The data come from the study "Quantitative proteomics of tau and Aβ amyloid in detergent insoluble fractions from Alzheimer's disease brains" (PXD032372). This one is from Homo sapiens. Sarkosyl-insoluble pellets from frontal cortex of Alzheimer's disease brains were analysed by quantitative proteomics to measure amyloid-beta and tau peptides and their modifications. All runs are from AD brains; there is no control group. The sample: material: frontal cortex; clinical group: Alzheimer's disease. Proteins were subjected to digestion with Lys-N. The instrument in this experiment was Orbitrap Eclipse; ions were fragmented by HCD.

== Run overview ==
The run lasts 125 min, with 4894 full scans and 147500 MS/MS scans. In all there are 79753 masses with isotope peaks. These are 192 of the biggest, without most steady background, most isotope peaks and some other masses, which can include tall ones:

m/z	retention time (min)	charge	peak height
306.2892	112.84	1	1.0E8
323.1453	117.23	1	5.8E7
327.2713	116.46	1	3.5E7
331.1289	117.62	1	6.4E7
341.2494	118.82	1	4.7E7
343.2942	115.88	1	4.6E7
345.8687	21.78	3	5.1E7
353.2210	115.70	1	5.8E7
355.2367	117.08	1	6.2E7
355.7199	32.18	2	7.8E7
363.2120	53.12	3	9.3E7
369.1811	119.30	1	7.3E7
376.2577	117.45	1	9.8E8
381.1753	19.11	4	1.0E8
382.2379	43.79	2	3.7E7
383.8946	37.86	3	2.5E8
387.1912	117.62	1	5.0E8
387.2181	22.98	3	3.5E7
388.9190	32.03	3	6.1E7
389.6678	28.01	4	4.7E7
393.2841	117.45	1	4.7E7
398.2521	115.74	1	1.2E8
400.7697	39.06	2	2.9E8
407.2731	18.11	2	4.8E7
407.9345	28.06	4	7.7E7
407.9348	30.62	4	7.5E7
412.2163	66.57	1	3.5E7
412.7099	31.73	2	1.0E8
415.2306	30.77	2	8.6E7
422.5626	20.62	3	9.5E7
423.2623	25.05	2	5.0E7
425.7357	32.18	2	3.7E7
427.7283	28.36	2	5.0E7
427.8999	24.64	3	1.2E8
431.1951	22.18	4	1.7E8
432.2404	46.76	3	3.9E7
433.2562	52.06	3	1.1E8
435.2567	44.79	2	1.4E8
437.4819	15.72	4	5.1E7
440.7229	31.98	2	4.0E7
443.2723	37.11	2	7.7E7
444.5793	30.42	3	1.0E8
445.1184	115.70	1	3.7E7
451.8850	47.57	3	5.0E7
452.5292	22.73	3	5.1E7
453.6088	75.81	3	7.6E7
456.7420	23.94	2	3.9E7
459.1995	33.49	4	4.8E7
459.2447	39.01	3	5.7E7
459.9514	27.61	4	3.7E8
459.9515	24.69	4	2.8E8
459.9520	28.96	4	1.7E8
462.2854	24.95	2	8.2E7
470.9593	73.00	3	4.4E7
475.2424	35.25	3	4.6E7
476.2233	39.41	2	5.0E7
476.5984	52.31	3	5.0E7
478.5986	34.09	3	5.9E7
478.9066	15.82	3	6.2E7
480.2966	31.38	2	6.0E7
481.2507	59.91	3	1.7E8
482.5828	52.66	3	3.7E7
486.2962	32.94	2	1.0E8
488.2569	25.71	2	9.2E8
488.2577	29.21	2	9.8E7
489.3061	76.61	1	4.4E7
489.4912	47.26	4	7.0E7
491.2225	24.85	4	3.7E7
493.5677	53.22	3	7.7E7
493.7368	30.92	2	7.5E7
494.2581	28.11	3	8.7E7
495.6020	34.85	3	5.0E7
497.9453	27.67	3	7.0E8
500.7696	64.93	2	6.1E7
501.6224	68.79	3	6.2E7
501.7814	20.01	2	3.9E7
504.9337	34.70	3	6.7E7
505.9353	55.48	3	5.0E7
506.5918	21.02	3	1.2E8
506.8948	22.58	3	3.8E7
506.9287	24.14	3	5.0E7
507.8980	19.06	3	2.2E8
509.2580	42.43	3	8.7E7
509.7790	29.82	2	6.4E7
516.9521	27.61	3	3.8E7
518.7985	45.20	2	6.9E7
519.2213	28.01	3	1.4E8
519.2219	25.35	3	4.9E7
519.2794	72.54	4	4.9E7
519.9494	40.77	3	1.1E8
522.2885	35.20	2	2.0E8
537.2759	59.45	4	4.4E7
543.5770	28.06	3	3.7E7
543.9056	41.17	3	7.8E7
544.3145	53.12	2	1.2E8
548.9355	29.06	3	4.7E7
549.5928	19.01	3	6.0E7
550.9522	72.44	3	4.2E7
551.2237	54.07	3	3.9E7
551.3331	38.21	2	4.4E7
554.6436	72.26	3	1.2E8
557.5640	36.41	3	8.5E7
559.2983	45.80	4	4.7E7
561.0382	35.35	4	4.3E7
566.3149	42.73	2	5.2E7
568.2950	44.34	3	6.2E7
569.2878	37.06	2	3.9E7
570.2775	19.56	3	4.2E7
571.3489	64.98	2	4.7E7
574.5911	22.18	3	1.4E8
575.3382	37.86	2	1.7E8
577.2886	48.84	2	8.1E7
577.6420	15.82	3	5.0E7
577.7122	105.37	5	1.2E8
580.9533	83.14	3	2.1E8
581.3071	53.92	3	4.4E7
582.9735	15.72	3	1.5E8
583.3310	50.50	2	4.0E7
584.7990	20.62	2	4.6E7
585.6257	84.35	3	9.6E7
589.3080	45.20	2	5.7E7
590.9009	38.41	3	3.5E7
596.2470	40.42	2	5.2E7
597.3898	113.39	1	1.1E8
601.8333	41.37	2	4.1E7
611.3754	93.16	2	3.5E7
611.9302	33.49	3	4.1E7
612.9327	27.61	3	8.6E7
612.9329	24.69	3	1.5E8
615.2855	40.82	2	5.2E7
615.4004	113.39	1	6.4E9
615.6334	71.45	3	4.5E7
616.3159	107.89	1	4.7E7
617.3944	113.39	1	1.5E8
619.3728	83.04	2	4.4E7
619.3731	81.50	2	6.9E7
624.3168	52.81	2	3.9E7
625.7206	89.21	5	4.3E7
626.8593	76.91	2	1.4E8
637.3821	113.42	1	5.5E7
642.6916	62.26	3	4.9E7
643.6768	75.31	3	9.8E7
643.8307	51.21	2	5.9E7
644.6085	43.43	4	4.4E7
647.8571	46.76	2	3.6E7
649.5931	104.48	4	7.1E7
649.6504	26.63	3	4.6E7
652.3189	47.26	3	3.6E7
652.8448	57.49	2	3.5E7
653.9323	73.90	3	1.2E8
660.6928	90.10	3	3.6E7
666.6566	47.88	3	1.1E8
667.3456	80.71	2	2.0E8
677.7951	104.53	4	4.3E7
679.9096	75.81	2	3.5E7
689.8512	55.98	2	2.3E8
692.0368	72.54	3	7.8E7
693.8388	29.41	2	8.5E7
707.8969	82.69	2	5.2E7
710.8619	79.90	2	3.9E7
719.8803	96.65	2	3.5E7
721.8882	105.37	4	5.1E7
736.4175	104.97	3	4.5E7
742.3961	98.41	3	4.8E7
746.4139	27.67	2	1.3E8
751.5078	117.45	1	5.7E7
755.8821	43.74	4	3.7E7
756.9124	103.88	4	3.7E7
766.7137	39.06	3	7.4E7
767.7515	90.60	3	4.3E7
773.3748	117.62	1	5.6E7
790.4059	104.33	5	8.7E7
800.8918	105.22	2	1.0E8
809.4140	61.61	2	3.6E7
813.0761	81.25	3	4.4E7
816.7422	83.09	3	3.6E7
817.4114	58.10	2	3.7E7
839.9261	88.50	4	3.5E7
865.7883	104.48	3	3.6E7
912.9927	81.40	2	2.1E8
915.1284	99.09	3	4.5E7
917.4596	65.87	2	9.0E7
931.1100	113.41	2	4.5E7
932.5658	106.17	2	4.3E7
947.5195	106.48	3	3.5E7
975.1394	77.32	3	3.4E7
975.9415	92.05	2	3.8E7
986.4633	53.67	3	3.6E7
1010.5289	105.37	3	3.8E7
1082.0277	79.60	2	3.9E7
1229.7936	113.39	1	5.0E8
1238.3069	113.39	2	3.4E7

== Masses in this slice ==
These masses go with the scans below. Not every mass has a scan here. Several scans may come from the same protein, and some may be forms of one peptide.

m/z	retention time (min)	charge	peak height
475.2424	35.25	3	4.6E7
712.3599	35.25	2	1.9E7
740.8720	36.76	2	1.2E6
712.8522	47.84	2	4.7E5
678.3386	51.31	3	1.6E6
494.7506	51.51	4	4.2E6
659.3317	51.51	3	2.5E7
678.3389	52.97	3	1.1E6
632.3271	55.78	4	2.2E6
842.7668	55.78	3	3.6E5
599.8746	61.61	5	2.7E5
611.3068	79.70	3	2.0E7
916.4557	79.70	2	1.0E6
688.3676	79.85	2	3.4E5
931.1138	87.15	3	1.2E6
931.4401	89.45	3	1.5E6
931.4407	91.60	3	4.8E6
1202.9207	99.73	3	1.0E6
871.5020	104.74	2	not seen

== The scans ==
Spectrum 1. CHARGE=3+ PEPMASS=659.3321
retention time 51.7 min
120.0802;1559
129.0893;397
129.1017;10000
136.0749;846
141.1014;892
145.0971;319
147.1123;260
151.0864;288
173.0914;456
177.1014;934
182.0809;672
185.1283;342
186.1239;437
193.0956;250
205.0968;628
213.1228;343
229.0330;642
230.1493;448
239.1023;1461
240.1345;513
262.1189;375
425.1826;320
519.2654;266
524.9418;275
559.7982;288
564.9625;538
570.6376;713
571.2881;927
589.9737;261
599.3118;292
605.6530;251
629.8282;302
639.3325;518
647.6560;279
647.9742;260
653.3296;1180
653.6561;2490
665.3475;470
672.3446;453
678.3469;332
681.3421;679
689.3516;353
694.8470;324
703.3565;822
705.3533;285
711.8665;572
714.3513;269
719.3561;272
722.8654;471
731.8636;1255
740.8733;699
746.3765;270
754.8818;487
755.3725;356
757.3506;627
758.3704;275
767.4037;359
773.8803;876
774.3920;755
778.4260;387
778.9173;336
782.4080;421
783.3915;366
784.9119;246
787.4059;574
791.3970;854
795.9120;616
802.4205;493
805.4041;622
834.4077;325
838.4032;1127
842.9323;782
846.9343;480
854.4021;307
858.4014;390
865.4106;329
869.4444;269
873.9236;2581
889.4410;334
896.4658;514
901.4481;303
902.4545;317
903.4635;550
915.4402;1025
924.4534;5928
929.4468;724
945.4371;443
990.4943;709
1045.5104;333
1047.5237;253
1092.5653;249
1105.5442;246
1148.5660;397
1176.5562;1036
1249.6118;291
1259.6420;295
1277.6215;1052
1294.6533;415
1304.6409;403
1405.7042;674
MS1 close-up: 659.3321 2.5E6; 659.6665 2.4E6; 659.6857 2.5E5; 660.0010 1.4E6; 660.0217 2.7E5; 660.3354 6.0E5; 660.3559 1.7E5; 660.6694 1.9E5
Assigned peaks:
* 924.45 = y17(2+)
* 873.92 = y16(2+)
* 653.66 = precursor-17(3+)
* 120.08 = immonium F
* 239.10 = y2
* 653.33 = precursor-18(3+)
* 838.40 = y15(2+)
* 915.44 = y17-18(2+)
* 177.10 = internal-GF-28
* 571.29 = y5
* 773.88 = y14(2+)
* 136.07 = immonium Y
* 703.36 = b13(2+)
* 1405.70 = b13
* 182.08 = y1
* 205.10 = internal-GF
* 757.35 = y7
* 795.91 = b15(2+)
* 787.41 = b15-17(2+)
* 173.09 = internal-TA
* 230.15 = b2
* 945.44 = y9
* 186.12 = internal-KG
* 858.40 = y8
* 262.12 = internal-NF
* 767.40 = b14(2+)
* 213.12 = b2-17
* 185.13 = internal-AL
* 889.44 = b17-17(2+)
* 865.41 = y16-17(2+)
* 694.85 = b13-17(2+)
* 425.18 = y4-18
* 145.10 = internal-TA-28
* 902.45 = b8-17 iso1
* 901.45 = b8-17
* 629.83 = b12-18(2+)
* 1259.64 = b12-17
* 559.80 = b10(2+)
* 869.44 = b16(2+)
Peptide call: KTAENFRALSTGEKGFGY
How sure: 99%
Source protein: Peptidyl-prolyl cis-trans isomerase A (PPIA, P62937)

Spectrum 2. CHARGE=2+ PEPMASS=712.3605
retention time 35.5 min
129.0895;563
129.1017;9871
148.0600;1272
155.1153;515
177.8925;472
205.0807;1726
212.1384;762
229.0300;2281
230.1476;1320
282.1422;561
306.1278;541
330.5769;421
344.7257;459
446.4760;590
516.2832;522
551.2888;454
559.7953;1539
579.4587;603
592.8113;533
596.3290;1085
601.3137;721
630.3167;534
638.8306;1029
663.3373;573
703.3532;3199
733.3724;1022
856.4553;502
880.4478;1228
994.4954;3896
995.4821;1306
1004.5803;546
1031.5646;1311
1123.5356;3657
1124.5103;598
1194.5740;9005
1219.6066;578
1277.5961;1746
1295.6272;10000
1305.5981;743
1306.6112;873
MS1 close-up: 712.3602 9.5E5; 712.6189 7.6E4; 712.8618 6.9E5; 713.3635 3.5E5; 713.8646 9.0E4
Relative to scan 1, this peptide measures about 552.27 Da lighter. The peaks in common include that scan's b2 and b10(2+). Shifted by that mass: that scan's y7 to 205.08 (y2 here), y8 to 306.13 (y3 here).
Assigned peaks:
* 1295.63 = y12
* 1194.57 = y11
* 994.50 = y9
* 1123.54 = y10
* 703.35 = precursor-18(2+)
* 1277.60 = y12-18
* 205.08 = y2
* 559.80 = b10(2+)
* 230.15 = b2
* 1031.56 = b9
* 148.06 = y1
* 880.45 = y8
* 638.83 = b12(2+)
* 733.37 = y7
* 212.14 = b2-18
* 601.31 = b11-18(2+)
* 306.13 = y3
* 630.32 = b12-17(2+)
* 516.28 = b9(2+)
* 551.29 = b10-17(2+)
Peptide call: KTAENFRALSTGE
How sure: 99%
Source protein: Peptidyl-prolyl cis-trans isomerase A (PPIA, P62937) (or a close relative)

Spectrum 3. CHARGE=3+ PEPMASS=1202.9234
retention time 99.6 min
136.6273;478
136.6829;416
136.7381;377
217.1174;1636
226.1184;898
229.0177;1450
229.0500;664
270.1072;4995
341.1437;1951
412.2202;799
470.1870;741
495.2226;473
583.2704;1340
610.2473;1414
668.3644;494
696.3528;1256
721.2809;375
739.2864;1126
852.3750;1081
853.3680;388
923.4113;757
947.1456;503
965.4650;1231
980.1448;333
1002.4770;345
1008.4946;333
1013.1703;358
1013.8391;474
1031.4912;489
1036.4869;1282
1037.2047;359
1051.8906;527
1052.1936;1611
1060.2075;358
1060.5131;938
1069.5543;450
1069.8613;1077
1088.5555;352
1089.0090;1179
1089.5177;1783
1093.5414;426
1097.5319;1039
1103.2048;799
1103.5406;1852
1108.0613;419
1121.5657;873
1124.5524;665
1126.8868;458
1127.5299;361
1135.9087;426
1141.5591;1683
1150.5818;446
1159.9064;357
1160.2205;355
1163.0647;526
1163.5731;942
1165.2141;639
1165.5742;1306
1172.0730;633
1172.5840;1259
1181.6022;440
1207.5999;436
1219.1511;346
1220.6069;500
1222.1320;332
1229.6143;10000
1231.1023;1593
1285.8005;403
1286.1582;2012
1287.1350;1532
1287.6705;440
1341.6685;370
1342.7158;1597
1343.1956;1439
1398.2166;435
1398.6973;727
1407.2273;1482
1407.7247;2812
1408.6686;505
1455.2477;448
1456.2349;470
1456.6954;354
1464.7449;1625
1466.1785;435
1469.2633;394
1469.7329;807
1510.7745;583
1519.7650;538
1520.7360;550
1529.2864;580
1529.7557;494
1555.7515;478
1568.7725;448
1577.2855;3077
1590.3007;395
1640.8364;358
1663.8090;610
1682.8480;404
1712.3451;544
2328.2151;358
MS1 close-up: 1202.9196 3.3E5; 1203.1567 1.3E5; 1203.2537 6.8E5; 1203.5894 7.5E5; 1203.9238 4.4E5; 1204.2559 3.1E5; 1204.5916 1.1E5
Assigned peaks:
* 1229.61 = y23(2+)
* 270.11 = internal-PGD
* 1577.29 = y29(2+)
* 1407.72 = y26(2+) iso1
* 1286.16 = y24(2+)
* 341.14 = internal-DPQ
* 1089.52 = y20(2+) iso1
* 1141.56 = y32(3+)
* 217.12 = y2
* 1464.74 = y27(2+)
* 1342.72 = y25(2+)
* 1407.23 = y26(2+)
* 610.25 = internal-PGDPQD
* 583.27 = internal-PQDEL
* 1172.58 = y22-17(2+)
* 696.35 = internal-PQDELL
* 1089.01 = y20(2+)
* 1060.51 = y19(2+)
* 226.12 = internal-APG
* 1469.73 = b15-18
* 470.19 = internal-PQDE
* 1398.70 = y26-17(2+)
* 1124.55 = y21(2+)
* 1172.07 = y22-18(2+)
* 1519.77 = y28-18(2+)
* 1220.61 = y23-18(2+)
* 495.22 = internal-PGDPQ
* 1456.23 = y27-17(2+)
* 1568.77 = y29-17(2+)
* 1398.22 = y26-18(2+)
* 1341.67 = b13-18
Peptide call: [Acetyl]-AAPGDPQDELLPLAGPGSQWLRHRGEGENEAVTP
How sure: 90%
Source protein: Reticulon-1 (RTN1, Q16799)

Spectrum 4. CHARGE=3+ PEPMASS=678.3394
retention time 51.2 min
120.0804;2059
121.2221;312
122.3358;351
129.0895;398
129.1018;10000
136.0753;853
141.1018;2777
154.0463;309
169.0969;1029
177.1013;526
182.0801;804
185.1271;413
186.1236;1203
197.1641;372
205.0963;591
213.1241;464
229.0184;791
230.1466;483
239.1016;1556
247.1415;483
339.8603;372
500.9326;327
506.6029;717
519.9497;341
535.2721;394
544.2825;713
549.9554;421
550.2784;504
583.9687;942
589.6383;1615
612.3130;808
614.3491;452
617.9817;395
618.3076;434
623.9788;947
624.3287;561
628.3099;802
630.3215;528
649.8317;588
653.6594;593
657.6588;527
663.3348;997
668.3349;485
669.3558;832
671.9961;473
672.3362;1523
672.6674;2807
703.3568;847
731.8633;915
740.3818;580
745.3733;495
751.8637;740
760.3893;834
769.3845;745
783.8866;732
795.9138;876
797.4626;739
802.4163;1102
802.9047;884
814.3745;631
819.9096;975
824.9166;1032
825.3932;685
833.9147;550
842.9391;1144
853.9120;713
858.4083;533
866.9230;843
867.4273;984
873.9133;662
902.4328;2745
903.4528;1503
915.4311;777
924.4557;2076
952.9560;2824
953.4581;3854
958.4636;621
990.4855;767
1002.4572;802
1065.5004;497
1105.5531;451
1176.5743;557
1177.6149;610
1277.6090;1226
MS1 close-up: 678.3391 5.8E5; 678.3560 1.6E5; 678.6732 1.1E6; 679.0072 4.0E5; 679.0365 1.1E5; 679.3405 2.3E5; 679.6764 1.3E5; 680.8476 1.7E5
Relative to scan 1, the neutral mass is about 57.02 Da heavier. Recurring here: scan 1's b2, b13(2+), y1 and y2. Moved by the same mass, divided by the ion's charge: scan 1's b14(2+) to 795.91, y5 to 628.31, y7 to 814.37, y8 to 915.43, y9 to 1002.46.
Assigned peaks:
* 953.46 = y17(2+) iso1
* 952.96 = y17(2+)
* 672.67 = precursor-17(3+)
* 902.43 = y16(2+)
* 120.08 = immonium F
* 239.10 = y2
* 672.34 = precursor-18(3+)
* 663.33 = y12-17(2+)
* 867.43 = y15(2+) iso1
* 795.91 = b14(2+)
* 136.08 = immonium Y
* 703.36 = b13(2+)
* 866.92 = y15(2+)
* 182.08 = y1
* 628.31 = y5
* 1002.46 = y9
* 915.43 = y8
* 544.28 = b5
* 814.37 = y7
* 858.41 = y15-17(2+)
* 630.32 = b12-17(2+)
* 745.37 = y13(2+)
* 230.15 = b2
* 213.12 = b2-17
Peptide call: KTAENFRALSTGEK[Carbamidomethyl]GFGY
How sure: 70%
Other candidates: something unlisted [30%]
Source protein: Peptidyl-prolyl cis-trans isomerase A (PPIA, P62937), if the peptide is right

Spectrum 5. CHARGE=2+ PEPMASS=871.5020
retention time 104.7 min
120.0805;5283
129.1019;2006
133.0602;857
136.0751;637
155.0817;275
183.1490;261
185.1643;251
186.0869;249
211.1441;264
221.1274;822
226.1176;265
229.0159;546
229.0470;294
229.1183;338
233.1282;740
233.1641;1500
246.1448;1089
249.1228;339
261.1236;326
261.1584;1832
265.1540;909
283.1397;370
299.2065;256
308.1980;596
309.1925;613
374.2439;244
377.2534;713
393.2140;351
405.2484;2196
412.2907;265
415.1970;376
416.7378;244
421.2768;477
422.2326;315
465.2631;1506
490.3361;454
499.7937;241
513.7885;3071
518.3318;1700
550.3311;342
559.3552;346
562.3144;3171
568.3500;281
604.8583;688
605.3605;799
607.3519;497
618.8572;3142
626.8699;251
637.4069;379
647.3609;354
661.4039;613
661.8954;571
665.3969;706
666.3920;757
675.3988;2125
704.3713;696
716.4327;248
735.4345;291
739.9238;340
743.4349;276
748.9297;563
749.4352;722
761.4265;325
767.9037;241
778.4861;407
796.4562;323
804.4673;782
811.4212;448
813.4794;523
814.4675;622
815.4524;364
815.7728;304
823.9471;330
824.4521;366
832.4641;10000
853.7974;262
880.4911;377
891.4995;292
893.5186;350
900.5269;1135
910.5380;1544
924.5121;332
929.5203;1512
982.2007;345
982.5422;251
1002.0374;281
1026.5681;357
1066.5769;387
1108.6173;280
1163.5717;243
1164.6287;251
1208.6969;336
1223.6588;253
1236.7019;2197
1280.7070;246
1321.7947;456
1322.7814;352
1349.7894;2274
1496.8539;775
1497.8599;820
Assigned peaks:
* 832.46 = b10
* 120.08 = immonium F
* 562.31 = b13(2+)
* 618.86 = b14(2+)
* 513.79 = b12(2+)
* 1349.79 = b15
* 1236.70 = b14
* 405.25 = internal-PPPL
* 675.40 = b15(2+)
* 261.16 = internal-LF
* 518.33 = internal-PPPLL
* 910.54 = y8
* 929.52 = b11
* 465.26 = b11(2+)
* 233.16 = internal-LF-28
* 246.14 = y2
* 133.06 = y1
* 1497.86 = b16 iso1
* 804.47 = a10
* 1496.85 = b16
* 666.39 = b15-18(2+)
* 749.44 = b16(2+) iso1
* 665.40 = internal-PPPLLF
* 308.20 = internal-PPL
* 748.93 = b16(2+)
* 813.48 = y7
* 607.35 = b7
* 421.28 = internal-PPLL
* 1321.79 = a15
* 283.14 = internal-GPGA
* 1026.57 = b12
* 393.21 = y3
* 893.52 = y8-17
* 550.33 = b6
* 739.92 = b16-18(2+)
* 229.12 = y2-17
* 761.43 = b9
* 796.46 = y7-17
* 568.35 = internal-PPLLF
* 155.08 = internal-GP
* 226.12 = internal-PGA
* 211.14 = internal-PL
* 183.15 = internal-PL-28
* 716.43 = y6
* 374.24 = internal-LLF
* 416.74 = b10(2+)
Peptide call: KGPGPLGPGAPPPLLFLN
How sure: 99%
Source protein: Reticulon-1 (RTN1, Q16799)

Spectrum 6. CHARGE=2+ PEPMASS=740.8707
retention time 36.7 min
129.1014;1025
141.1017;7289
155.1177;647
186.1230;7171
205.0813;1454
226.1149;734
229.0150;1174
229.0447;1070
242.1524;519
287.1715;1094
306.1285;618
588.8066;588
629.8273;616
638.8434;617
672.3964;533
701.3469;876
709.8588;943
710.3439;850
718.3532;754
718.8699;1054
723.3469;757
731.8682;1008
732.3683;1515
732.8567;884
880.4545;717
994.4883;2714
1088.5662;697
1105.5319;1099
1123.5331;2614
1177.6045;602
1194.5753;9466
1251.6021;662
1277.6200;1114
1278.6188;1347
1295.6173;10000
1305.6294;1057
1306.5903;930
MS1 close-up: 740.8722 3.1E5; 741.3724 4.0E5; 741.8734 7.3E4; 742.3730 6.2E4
Relative to scan 2, the neutral mass is about 57.02 Da heavier. Shared peaks include that scan's y2, y3, y8, y9, y10, y11 and y12. Moved by the same mass: that scan's b2 to 287.17, b9 to 1088.57.
Assigned peaks:
* 1295.62 = y12
* 1194.58 = y11
* 186.12 = b1
* 994.49 = y9
* 1123.53 = y10
* 732.37 = precursor-17(2+)
* 205.08 = y2
* 1278.62 = y12-17
* 1277.62 = y12-18
* 1105.53 = y10-18
* 287.17 = b2
* 731.87 = precursor-18(2+)
* 880.45 = y8
* 1088.57 = b9
* 306.13 = y3
* 638.84 = b11(2+)
* 629.83 = b11-18(2+)
Peptide call: [Carbamidomethyl]-KTAENFRALSTGE
How sure: 75%
Other candidates: K[Carbamidomethyl]TAENFRALSTGE [15%]
The site of the modification is ambiguous.
Source protein: Peptidyl-prolyl cis-trans isomerase A (PPIA, P62937) (or a close relative)

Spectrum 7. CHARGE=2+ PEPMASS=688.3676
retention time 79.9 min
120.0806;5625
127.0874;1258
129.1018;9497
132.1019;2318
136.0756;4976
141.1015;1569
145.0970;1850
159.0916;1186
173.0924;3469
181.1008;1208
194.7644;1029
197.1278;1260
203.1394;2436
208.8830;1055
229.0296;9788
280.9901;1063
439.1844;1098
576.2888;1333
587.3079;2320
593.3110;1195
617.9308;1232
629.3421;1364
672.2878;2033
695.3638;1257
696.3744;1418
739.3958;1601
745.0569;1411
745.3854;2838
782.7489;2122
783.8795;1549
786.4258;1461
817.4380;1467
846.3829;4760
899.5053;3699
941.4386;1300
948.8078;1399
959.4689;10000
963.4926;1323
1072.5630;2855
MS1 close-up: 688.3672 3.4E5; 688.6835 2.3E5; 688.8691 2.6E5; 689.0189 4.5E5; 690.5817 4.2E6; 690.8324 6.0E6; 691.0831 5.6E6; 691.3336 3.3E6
Assigned peaks:
* 959.47 = b9
* 846.38 = b8
* 1072.56 = b10
* 203.14 = y2
* 587.31 = b11(2+)
* 132.10 = y1
Peptide call: KGSISEDELITAI
How sure: 90%
Source protein: Reticulon-1 (RTN1, Q16799)

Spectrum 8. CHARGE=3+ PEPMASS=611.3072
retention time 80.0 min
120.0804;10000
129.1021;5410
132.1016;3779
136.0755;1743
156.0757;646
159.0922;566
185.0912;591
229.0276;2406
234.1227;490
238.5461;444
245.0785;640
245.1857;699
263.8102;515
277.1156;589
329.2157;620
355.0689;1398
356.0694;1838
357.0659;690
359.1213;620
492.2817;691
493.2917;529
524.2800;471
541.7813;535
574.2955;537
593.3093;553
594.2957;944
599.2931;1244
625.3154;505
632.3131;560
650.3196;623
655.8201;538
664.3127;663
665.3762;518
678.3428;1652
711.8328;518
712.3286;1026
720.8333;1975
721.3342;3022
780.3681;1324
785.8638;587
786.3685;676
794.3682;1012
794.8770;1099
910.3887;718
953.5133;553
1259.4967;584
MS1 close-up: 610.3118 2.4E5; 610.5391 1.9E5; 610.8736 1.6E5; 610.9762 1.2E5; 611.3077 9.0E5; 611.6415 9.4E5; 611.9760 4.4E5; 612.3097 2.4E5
Assigned peaks:
* 120.08 = immonium F
* 132.10 = y1
* 721.33 = b12(2+) iso1
* 720.83 = b12(2+)
* 136.08 = immonium Y
* 678.34 = b6
* 599.29 = b10(2+)
* 794.88 = b13(2+) iso1
* 712.33 = b12-17(2+)
* 794.37 = b13(2+)
* 245.19 = y2
* 492.28 = b4
* 786.37 = b13-17(2+) iso1
* 245.08 = internal-ED
* 359.12 = internal-DEN
* 329.22 = b3
* 277.12 = internal-FE
* 785.86 = b13-17(2+)
* 953.51 = b8
* 541.78 = b9(2+)
* 711.83 = b12-18(2+)
Peptide call: KSIYGEKFEDENFIL
How sure: 99%
Source protein: Peptidyl-prolyl cis-trans isomerase A (PPIA, P62937)

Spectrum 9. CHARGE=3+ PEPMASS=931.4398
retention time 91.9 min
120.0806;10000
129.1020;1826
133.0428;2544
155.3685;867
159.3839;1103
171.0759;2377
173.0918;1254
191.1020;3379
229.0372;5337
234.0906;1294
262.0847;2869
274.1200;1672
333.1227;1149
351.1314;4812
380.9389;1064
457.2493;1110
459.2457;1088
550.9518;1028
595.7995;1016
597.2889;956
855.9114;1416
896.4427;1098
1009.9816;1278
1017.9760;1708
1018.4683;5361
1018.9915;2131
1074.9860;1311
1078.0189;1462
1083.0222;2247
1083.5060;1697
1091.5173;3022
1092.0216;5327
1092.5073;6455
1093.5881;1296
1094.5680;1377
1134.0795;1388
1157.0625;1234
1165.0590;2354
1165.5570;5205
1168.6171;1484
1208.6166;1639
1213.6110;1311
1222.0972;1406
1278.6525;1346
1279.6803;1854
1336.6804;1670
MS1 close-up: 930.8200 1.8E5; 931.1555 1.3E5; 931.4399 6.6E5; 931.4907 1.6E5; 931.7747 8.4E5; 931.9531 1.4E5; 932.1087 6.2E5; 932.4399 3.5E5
Assigned peaks:
* 120.08 = immonium F
* 1092.02 = b22(2+) iso1
* 1165.56 = b23(2+) iso1
* 351.13 = y3
* 191.10 = y2
* 1091.52 = b22(2+)
* 133.04 = immonium C(cam)
* 1165.06 = b23(2+)
* 1083.02 = b22-17(2+)
* 1017.98 = b21(2+)
* 1278.65 = b13
* 1093.59 = b11
* 173.09 = y2-18
* 333.12 = y3-18
* 595.80 = b12-17(2+)
Peptide call: KHTGPGILSMANAGPNTN[Deamidated]GSQFFIC[Carbamidomethyl]TA
How sure: 45%
Other candidates: KHTGPGILSMAN[Deamidated]AGPNTNGSQFFIC[Carbamidomethyl]TA [25%]; KHTGPGILSMANAGPN[Deamidated]TNGSQFFIC[Carbamidomethyl]TA [5%]; something unlisted [25%]
The site of the modification is ambiguous.
Source protein: Peptidyl-prolyl cis-trans isomerase A (PPIA, P62937), if the peptide is right

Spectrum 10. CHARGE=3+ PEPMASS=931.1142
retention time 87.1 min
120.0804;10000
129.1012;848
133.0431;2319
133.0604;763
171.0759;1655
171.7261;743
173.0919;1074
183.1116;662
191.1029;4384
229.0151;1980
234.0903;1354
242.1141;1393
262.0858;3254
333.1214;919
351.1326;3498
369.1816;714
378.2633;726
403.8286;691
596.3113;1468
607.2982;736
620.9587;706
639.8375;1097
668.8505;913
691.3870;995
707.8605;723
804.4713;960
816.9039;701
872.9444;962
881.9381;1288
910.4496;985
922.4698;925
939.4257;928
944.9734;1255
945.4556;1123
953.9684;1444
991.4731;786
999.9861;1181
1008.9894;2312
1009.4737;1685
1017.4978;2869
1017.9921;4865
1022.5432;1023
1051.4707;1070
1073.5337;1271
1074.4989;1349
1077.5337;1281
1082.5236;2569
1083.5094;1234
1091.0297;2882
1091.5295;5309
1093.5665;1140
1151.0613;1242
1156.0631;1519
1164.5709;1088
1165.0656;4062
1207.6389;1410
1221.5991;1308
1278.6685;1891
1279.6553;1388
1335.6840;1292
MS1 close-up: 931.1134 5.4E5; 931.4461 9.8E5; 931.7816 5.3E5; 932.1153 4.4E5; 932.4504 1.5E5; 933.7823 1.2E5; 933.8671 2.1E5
Assigned peaks:
* 120.08 = immonium F
* 1091.53 = b22(2+) iso1
* 1017.99 = b21(2+) iso1
* 191.10 = y2
* 351.13 = y3
* 262.09 = internal-C[Carbamidomethyl]T
* 1091.03 = b22(2+)
* 1017.50 = b21(2+)
* 1082.52 = b22-17(2+)
* 133.04 = immonium C(cam)
* 1008.99 = b21-17(2+)
* 1278.67 = b13
* 1156.06 = b23-17(2+)
* 1207.64 = b12
* 234.09 = internal-C[Carbamidomethyl]T-28
* 1335.68 = b14
* 1093.57 = b11
* 639.84 = b13(2+)
* 1164.57 = b23(2+)
* 173.09 = y2-18
* 1022.54 = b10
* 691.39 = b7
* 804.47 = b8
* 333.12 = y3-18
* 707.86 = b15-18(2+)
Peptide call: KHTGPGILSMANAGPNTNGSQFFIC[Carbamidomethyl]TA
How sure: 90%
Source protein: Peptidyl-prolyl cis-trans isomerase A (PPIA, P62937)

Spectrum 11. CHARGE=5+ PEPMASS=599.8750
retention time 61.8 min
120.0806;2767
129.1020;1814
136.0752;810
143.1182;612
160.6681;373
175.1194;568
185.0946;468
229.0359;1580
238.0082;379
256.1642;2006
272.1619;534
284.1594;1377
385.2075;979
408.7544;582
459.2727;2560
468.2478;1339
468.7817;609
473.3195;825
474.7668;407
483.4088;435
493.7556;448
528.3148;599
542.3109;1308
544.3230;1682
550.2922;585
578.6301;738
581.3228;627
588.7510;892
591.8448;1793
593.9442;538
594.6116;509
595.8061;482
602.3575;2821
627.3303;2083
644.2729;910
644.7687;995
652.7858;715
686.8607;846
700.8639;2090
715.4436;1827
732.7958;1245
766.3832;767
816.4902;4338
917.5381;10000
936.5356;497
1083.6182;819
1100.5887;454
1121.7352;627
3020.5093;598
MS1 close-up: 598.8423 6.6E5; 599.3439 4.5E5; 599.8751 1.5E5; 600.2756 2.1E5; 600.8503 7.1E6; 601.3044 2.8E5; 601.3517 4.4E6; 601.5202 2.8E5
Assigned peaks:
* 120.08 = immonium F
* 700.86 = b12(2+)
* 627.33 = b11(2+)
* 732.80 = y14(2+)
* 644.77 = y13-17(2+) iso1
* 644.27 = y13-17(2+)
* 588.75 = y12(2+)
* 766.38 = b13(2+)
* 652.79 = y13(2+)
* 550.29 = b9(2+)
* 493.76 = b8(2+)
Peptide call: KGSC[Carbamidomethyl]FHRIIPGFMC[Carbamidomethyl]QGGDFTRHN[Deamidated]GTGG
How sure: 75%
Other candidates: something unlisted [25%]
Source protein: Peptidyl-prolyl cis-trans isomerase A (PPIA, P62937), if the peptide is right

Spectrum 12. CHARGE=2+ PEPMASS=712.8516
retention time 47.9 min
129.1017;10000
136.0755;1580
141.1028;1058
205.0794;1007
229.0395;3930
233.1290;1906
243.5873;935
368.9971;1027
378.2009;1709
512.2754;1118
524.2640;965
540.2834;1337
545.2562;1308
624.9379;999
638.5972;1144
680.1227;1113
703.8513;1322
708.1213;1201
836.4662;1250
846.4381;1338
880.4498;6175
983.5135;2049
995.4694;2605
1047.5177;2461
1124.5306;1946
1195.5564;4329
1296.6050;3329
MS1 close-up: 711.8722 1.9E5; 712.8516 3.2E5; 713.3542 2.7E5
Compared with scan 2, the neutral mass is about 0.98 Da heavier. Shared peaks include that scan's y2 and y8. Moved by the same mass: that scan's y9 to 995.47, y11 to 1195.56, y12 to 1296.61.
Assigned peaks:
* 880.45 = y8
* 1195.56 = y11
* 1296.61 = y12
* 995.47 = y9
* 703.85 = precursor-18(2+)
* 545.26 = b5
* 205.08 = y2
Peptide call: KTAEN[Deamidated]FRALSTGE
How sure: 99%
Source protein: Peptidyl-prolyl cis-trans isomerase A (PPIA, P62937) (or a close relative)

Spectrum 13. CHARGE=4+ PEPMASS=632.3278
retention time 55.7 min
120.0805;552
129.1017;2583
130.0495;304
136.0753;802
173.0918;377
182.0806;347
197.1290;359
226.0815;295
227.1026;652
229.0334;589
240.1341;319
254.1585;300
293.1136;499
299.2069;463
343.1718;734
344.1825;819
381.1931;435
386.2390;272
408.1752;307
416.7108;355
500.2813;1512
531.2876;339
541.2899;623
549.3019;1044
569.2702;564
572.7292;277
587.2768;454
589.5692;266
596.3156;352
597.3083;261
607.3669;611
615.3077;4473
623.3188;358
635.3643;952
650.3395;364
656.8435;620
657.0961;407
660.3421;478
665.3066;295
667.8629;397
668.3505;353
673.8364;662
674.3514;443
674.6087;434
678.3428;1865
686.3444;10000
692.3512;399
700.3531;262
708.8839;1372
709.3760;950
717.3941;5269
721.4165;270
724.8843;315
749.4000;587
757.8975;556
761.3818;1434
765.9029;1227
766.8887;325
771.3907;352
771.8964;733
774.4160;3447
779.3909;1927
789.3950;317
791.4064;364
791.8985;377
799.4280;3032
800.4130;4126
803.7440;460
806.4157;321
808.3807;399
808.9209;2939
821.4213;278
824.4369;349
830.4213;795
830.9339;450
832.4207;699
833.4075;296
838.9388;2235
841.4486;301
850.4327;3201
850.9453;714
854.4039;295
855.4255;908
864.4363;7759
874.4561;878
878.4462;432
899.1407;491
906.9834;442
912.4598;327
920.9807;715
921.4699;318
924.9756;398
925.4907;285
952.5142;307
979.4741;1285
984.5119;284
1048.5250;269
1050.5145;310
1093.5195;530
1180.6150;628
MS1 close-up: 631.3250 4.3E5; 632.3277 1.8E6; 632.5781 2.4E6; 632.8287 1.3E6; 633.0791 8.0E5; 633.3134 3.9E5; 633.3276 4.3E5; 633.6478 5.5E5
Assigned peaks:
* 686.34 = y6
* 864.44 = b16(2+)
* 717.39 = y13(2+)
* 615.31 = y5
* 800.41 = b15(2+)
* 774.42 = y14(2+)
* 850.43 = b8
* 799.43 = y7
* 838.94 = y15(2+)
* 779.39 = b7
* 678.34 = b6
* 500.28 = y4
* 761.38 = b7-18
* 708.88 = y13-17(2+)
* 979.47 = b9
* 765.90 = y14-17(2+)
* 549.30 = b5
* 635.36 = internal-PRPVGQ
* 855.43 = b16-18(2+)
* 874.46 = y16(2+)
* 344.18 = y3
* 136.08 = immonium Y
* 830.42 = y15-17(2+)
* 343.17 = internal-ADR
* 771.90 = b14(2+)
* 920.98 = b17(2+)
* 832.42 = b8-18
* 673.84 = b12(2+)
* 227.10 = internal-PE
* 1093.52 = b10
* 293.11 = internal-YE
* 299.21 = b3
* 803.74 = b22(3+)
* 587.28 = b11-17(2+)
* 381.19 = b7-18(2+)
* 924.98 = y17(2+)
* 173.09 = internal-TA
* 791.90 = b15-17(2+)
* 791.41 = b15-18(2+)
* 197.13 = internal-PV
* 416.71 = b8-18(2+)
* 531.29 = b5-18
* 912.46 = b17-17(2+)
* 254.16 = internal-PR
* 833.41 = b8-17
* 984.51 = y9
* 386.24 = b4
Peptide call: KGLSYETAENPRPVGQLADRPEV
How sure: 99%
Source protein: Reticulon-1 (RTN1, Q16799)

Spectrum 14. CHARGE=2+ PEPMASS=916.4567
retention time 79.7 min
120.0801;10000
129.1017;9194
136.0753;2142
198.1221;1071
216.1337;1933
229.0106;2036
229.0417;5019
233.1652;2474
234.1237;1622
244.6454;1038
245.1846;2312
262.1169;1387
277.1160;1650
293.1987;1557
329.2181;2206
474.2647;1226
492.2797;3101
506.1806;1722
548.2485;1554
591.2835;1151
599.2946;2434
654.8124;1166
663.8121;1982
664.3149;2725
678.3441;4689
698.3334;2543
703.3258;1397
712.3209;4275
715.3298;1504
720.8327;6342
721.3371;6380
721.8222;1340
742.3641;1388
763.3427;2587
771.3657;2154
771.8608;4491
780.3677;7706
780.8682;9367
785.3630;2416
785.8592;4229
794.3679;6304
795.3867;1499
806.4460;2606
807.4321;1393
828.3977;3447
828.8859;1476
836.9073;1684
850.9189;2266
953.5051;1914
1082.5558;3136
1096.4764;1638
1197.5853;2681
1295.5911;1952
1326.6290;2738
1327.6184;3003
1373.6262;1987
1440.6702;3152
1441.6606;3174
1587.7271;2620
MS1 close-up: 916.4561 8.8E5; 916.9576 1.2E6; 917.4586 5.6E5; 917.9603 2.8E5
The same neutral mass as scan 8, at another charge and at about the same time. The peaks in common include scan 8's b3, b4, b6, b8, b10(2+), b12(2+), b13(2+) and y2.
Assigned peaks:
* 120.08 = immonium F
* 721.34 = b12(2+) iso1
* 720.83 = b12(2+)
* 794.37 = b13(2+)
* 678.34 = b6
* 712.32 = b12-17(2+)
* 785.86 = b13-17(2+)
* 1440.67 = b12
* 1082.56 = b9
* 492.28 = b4
* 1326.63 = b11
* 664.31 = b11(2+) iso1
* 1197.59 = b10
* 1587.73 = b13
* 806.45 = b7
* 599.29 = b10(2+)
* 785.36 = b13-18(2+)
* 245.18 = y2
* 850.92 = b14(2+)
* 329.22 = b3
* 136.08 = immonium Y
* 663.81 = b11(2+)
* 216.13 = b2
* 953.51 = b8
* 277.12 = internal-FE
* 234.12 = internal-NF-28
* 262.12 = internal-NF
* 474.26 = b4-18
* 654.81 = b11-18(2+)
* 198.12 = b2-18
Peptide call: KSIYGEKFEDENFIL
How sure: 99%
Source protein: Peptidyl-prolyl cis-trans isomerase A (PPIA, P62937)

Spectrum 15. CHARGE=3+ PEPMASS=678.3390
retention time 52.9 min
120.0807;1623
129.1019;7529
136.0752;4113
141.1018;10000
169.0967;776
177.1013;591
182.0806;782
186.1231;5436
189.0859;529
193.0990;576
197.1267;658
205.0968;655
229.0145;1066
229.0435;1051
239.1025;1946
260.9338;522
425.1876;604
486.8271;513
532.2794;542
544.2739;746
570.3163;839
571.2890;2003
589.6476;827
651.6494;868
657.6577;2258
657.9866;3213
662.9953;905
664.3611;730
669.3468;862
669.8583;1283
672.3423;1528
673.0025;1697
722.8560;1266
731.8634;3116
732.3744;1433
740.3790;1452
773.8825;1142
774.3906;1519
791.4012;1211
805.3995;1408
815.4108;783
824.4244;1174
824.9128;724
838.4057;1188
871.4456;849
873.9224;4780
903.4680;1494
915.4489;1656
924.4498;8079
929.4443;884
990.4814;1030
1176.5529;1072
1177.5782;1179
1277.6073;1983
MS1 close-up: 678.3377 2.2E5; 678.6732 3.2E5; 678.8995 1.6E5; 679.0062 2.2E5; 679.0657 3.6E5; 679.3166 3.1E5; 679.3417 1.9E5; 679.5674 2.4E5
Assigned peaks:
* 924.45 = y17(2+)
* 873.92 = y16(2+)
* 136.08 = immonium Y
* 731.86 = b13(2+)
* 571.29 = y5
* 239.10 = y2
* 915.45 = y17-18(2+)
* 120.08 = immonium F
* 672.34 = precursor-18(3+)
* 774.39 = y14(2+) iso1
* 722.86 = b13-18(2+)
* 838.41 = y15(2+)
* 824.42 = b15(2+)
* 773.88 = y14(2+)
* 815.41 = b15-18(2+)
* 182.08 = y1
Peptide call: K[Carbamidomethyl]TAENFRALSTGEKGFGY
How sure: 30%
Other candidates: [Carbamidomethyl]-KTAENFRALSTGEKGFGY [5%]; something unlisted [65%]
The site of the modification is ambiguous.
Source protein: Peptidyl-prolyl cis-trans isomerase A (PPIA, P62937), if the peptide is right

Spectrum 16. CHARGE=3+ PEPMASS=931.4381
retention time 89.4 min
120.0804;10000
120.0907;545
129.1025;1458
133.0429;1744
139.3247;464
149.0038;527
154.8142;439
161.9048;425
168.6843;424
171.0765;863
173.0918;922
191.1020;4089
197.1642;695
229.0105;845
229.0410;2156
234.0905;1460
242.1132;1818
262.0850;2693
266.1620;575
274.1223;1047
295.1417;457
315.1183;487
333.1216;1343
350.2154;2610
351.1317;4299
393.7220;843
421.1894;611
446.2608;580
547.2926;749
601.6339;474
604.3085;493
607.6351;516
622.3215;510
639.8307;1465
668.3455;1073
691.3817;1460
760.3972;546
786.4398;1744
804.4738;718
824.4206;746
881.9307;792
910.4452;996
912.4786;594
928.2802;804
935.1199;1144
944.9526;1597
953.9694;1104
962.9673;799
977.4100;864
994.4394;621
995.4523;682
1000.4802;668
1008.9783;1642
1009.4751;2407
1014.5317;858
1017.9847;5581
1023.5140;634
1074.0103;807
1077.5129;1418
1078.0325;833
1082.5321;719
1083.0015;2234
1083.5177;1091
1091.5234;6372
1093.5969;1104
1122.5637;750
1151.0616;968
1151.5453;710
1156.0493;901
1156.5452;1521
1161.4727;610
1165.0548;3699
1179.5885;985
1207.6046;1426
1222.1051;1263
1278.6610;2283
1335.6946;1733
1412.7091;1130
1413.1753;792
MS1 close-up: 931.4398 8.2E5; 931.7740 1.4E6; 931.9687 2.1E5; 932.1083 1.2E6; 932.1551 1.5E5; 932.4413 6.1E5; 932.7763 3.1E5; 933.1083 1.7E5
Against scan 10, the neutral mass is about 0.97 Da heavier. Recurring here: scan 10's b7, b8, b13, b13(2+), b14, y2 and y3. Moved by the same mass, divided by the ion's charge: that scan's b21(2+) to 1017.98, b22(2+) to 1091.52, b23(2+) to 1165.05.
Assigned peaks:
* 120.08 = immonium F
* 1091.52 = b22(2+)
* 1017.98 = b21(2+)
* 351.13 = y3
* 191.10 = y2
* 1165.05 = b23(2+)
* 262.09 = internal-C[Carbamidomethyl]T
* 1009.48 = b21-17(2+)
* 1278.66 = b13
* 1083.00 = b22-17(2+)
* 133.04 = immonium C(cam)
* 1335.69 = b14
* 1008.98 = b21-18(2+)
* 944.95 = b20-18(2+)
* 1156.55 = b23-17(2+)
* 639.83 = b13(2+)
* 234.09 = internal-C[Carbamidomethyl]T-28
* 691.38 = b7
* 1207.60 = b12
* 333.12 = y3-18
* 953.97 = b20(2+)
* 1093.60 = b11
* 668.35 = b14(2+)
* 274.12 = internal-IC[Carbamidomethyl]
* 910.45 = b19(2+)
* 173.09 = y2-18
* 1156.05 = b23-18(2+)
* 881.93 = b18(2+)
* 547.29 = b11(2+)
* 824.42 = b17(2+)
* 1082.53 = b22-18(2+)
* 804.47 = b8
* 421.19 = internal-FIC[Carbamidomethyl]
* 446.26 = b9(2+)
* 266.16 = b2
* 604.31 = b12(2+)
* 295.14 = internal-FF
Peptide call: KHTGPGILSMANAGPNTN[Deamidated]GSQFFIC[Carbamidomethyl]TA
How sure: 95%
Source protein: Peptidyl-prolyl cis-trans isomerase A (PPIA, P62937)

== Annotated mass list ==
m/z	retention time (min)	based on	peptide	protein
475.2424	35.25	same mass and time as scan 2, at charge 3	KTAENFRALSTGE	PPIA (or a close relative)
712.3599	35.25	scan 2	KTAENFRALSTGE	PPIA (or a close relative)
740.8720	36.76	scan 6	[Carbamidomethyl]-KTAENFRALSTGE (site uncertain)	PPIA (or a close relative)
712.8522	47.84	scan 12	KTAEN[Deamidated]FRALSTGE	PPIA (or a close relative)
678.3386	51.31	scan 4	KTAENFRALSTGEK[Carbamidomethyl]GFGY (uncertain)	PPIA, if the peptide is right
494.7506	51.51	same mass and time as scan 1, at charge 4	KTAENFRALSTGEKGFGY	PPIA
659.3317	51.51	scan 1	KTAENFRALSTGEKGFGY	PPIA
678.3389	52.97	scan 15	K[Carbamidomethyl]TAENFRALSTGEKGFGY (only a guess)	PPIA, if the peptide is right
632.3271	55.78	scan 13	KGLSYETAENPRPVGQLADRPEV	RTN1
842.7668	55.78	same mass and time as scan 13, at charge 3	KGLSYETAENPRPVGQLADRPEV	RTN1
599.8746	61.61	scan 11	KGSC[Carbamidomethyl]FHRIIPGFMC[Carbamidomethyl]QGGDFTRHN[Deamidated]GTGG (uncertain)	PPIA, if the peptide is right
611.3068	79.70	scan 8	KSIYGEKFEDENFIL	PPIA
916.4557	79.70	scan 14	KSIYGEKFEDENFIL	PPIA
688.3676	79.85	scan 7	KGSISEDELITAI	RTN1
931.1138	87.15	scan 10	KHTGPGILSMANAGPNTNGSQFFIC[Carbamidomethyl]TA	PPIA
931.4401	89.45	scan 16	KHTGPGILSMANAGPNTN[Deamidated]GSQFFIC[Carbamidomethyl]TA	PPIA
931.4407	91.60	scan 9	KHTGPGILSMANAGPNTN[Deamidated]GSQFFIC[Carbamidomethyl]TA (only a guess)	PPIA, if the peptide is right
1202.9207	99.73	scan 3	[Acetyl]-AAPGDPQDELLPLAGPGSQWLRHRGEGENEAVTP	RTN1
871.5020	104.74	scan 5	KGPGPLGPGAPPPLLFLN	RTN1

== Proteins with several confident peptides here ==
- Scans 1, 2, 6, 8, 10, 12, 14 and 16: 4 peptides of Peptidyl-prolyl cis-trans isomerase A (PPIA, P62937). These scans cover residues 31-48 and 76-117 of its 165 residues. 1 of the peptides could also come from a close relative. Scans 4, 9, 11 and 15 may belong here too.
- Scans 3, 5, 7 and 13: 4 peptides of Reticulon-1 (RTN1, Q16799). These scans cover residues 2-35, 348-360, 364-386 and 568-585 of its 776 residues.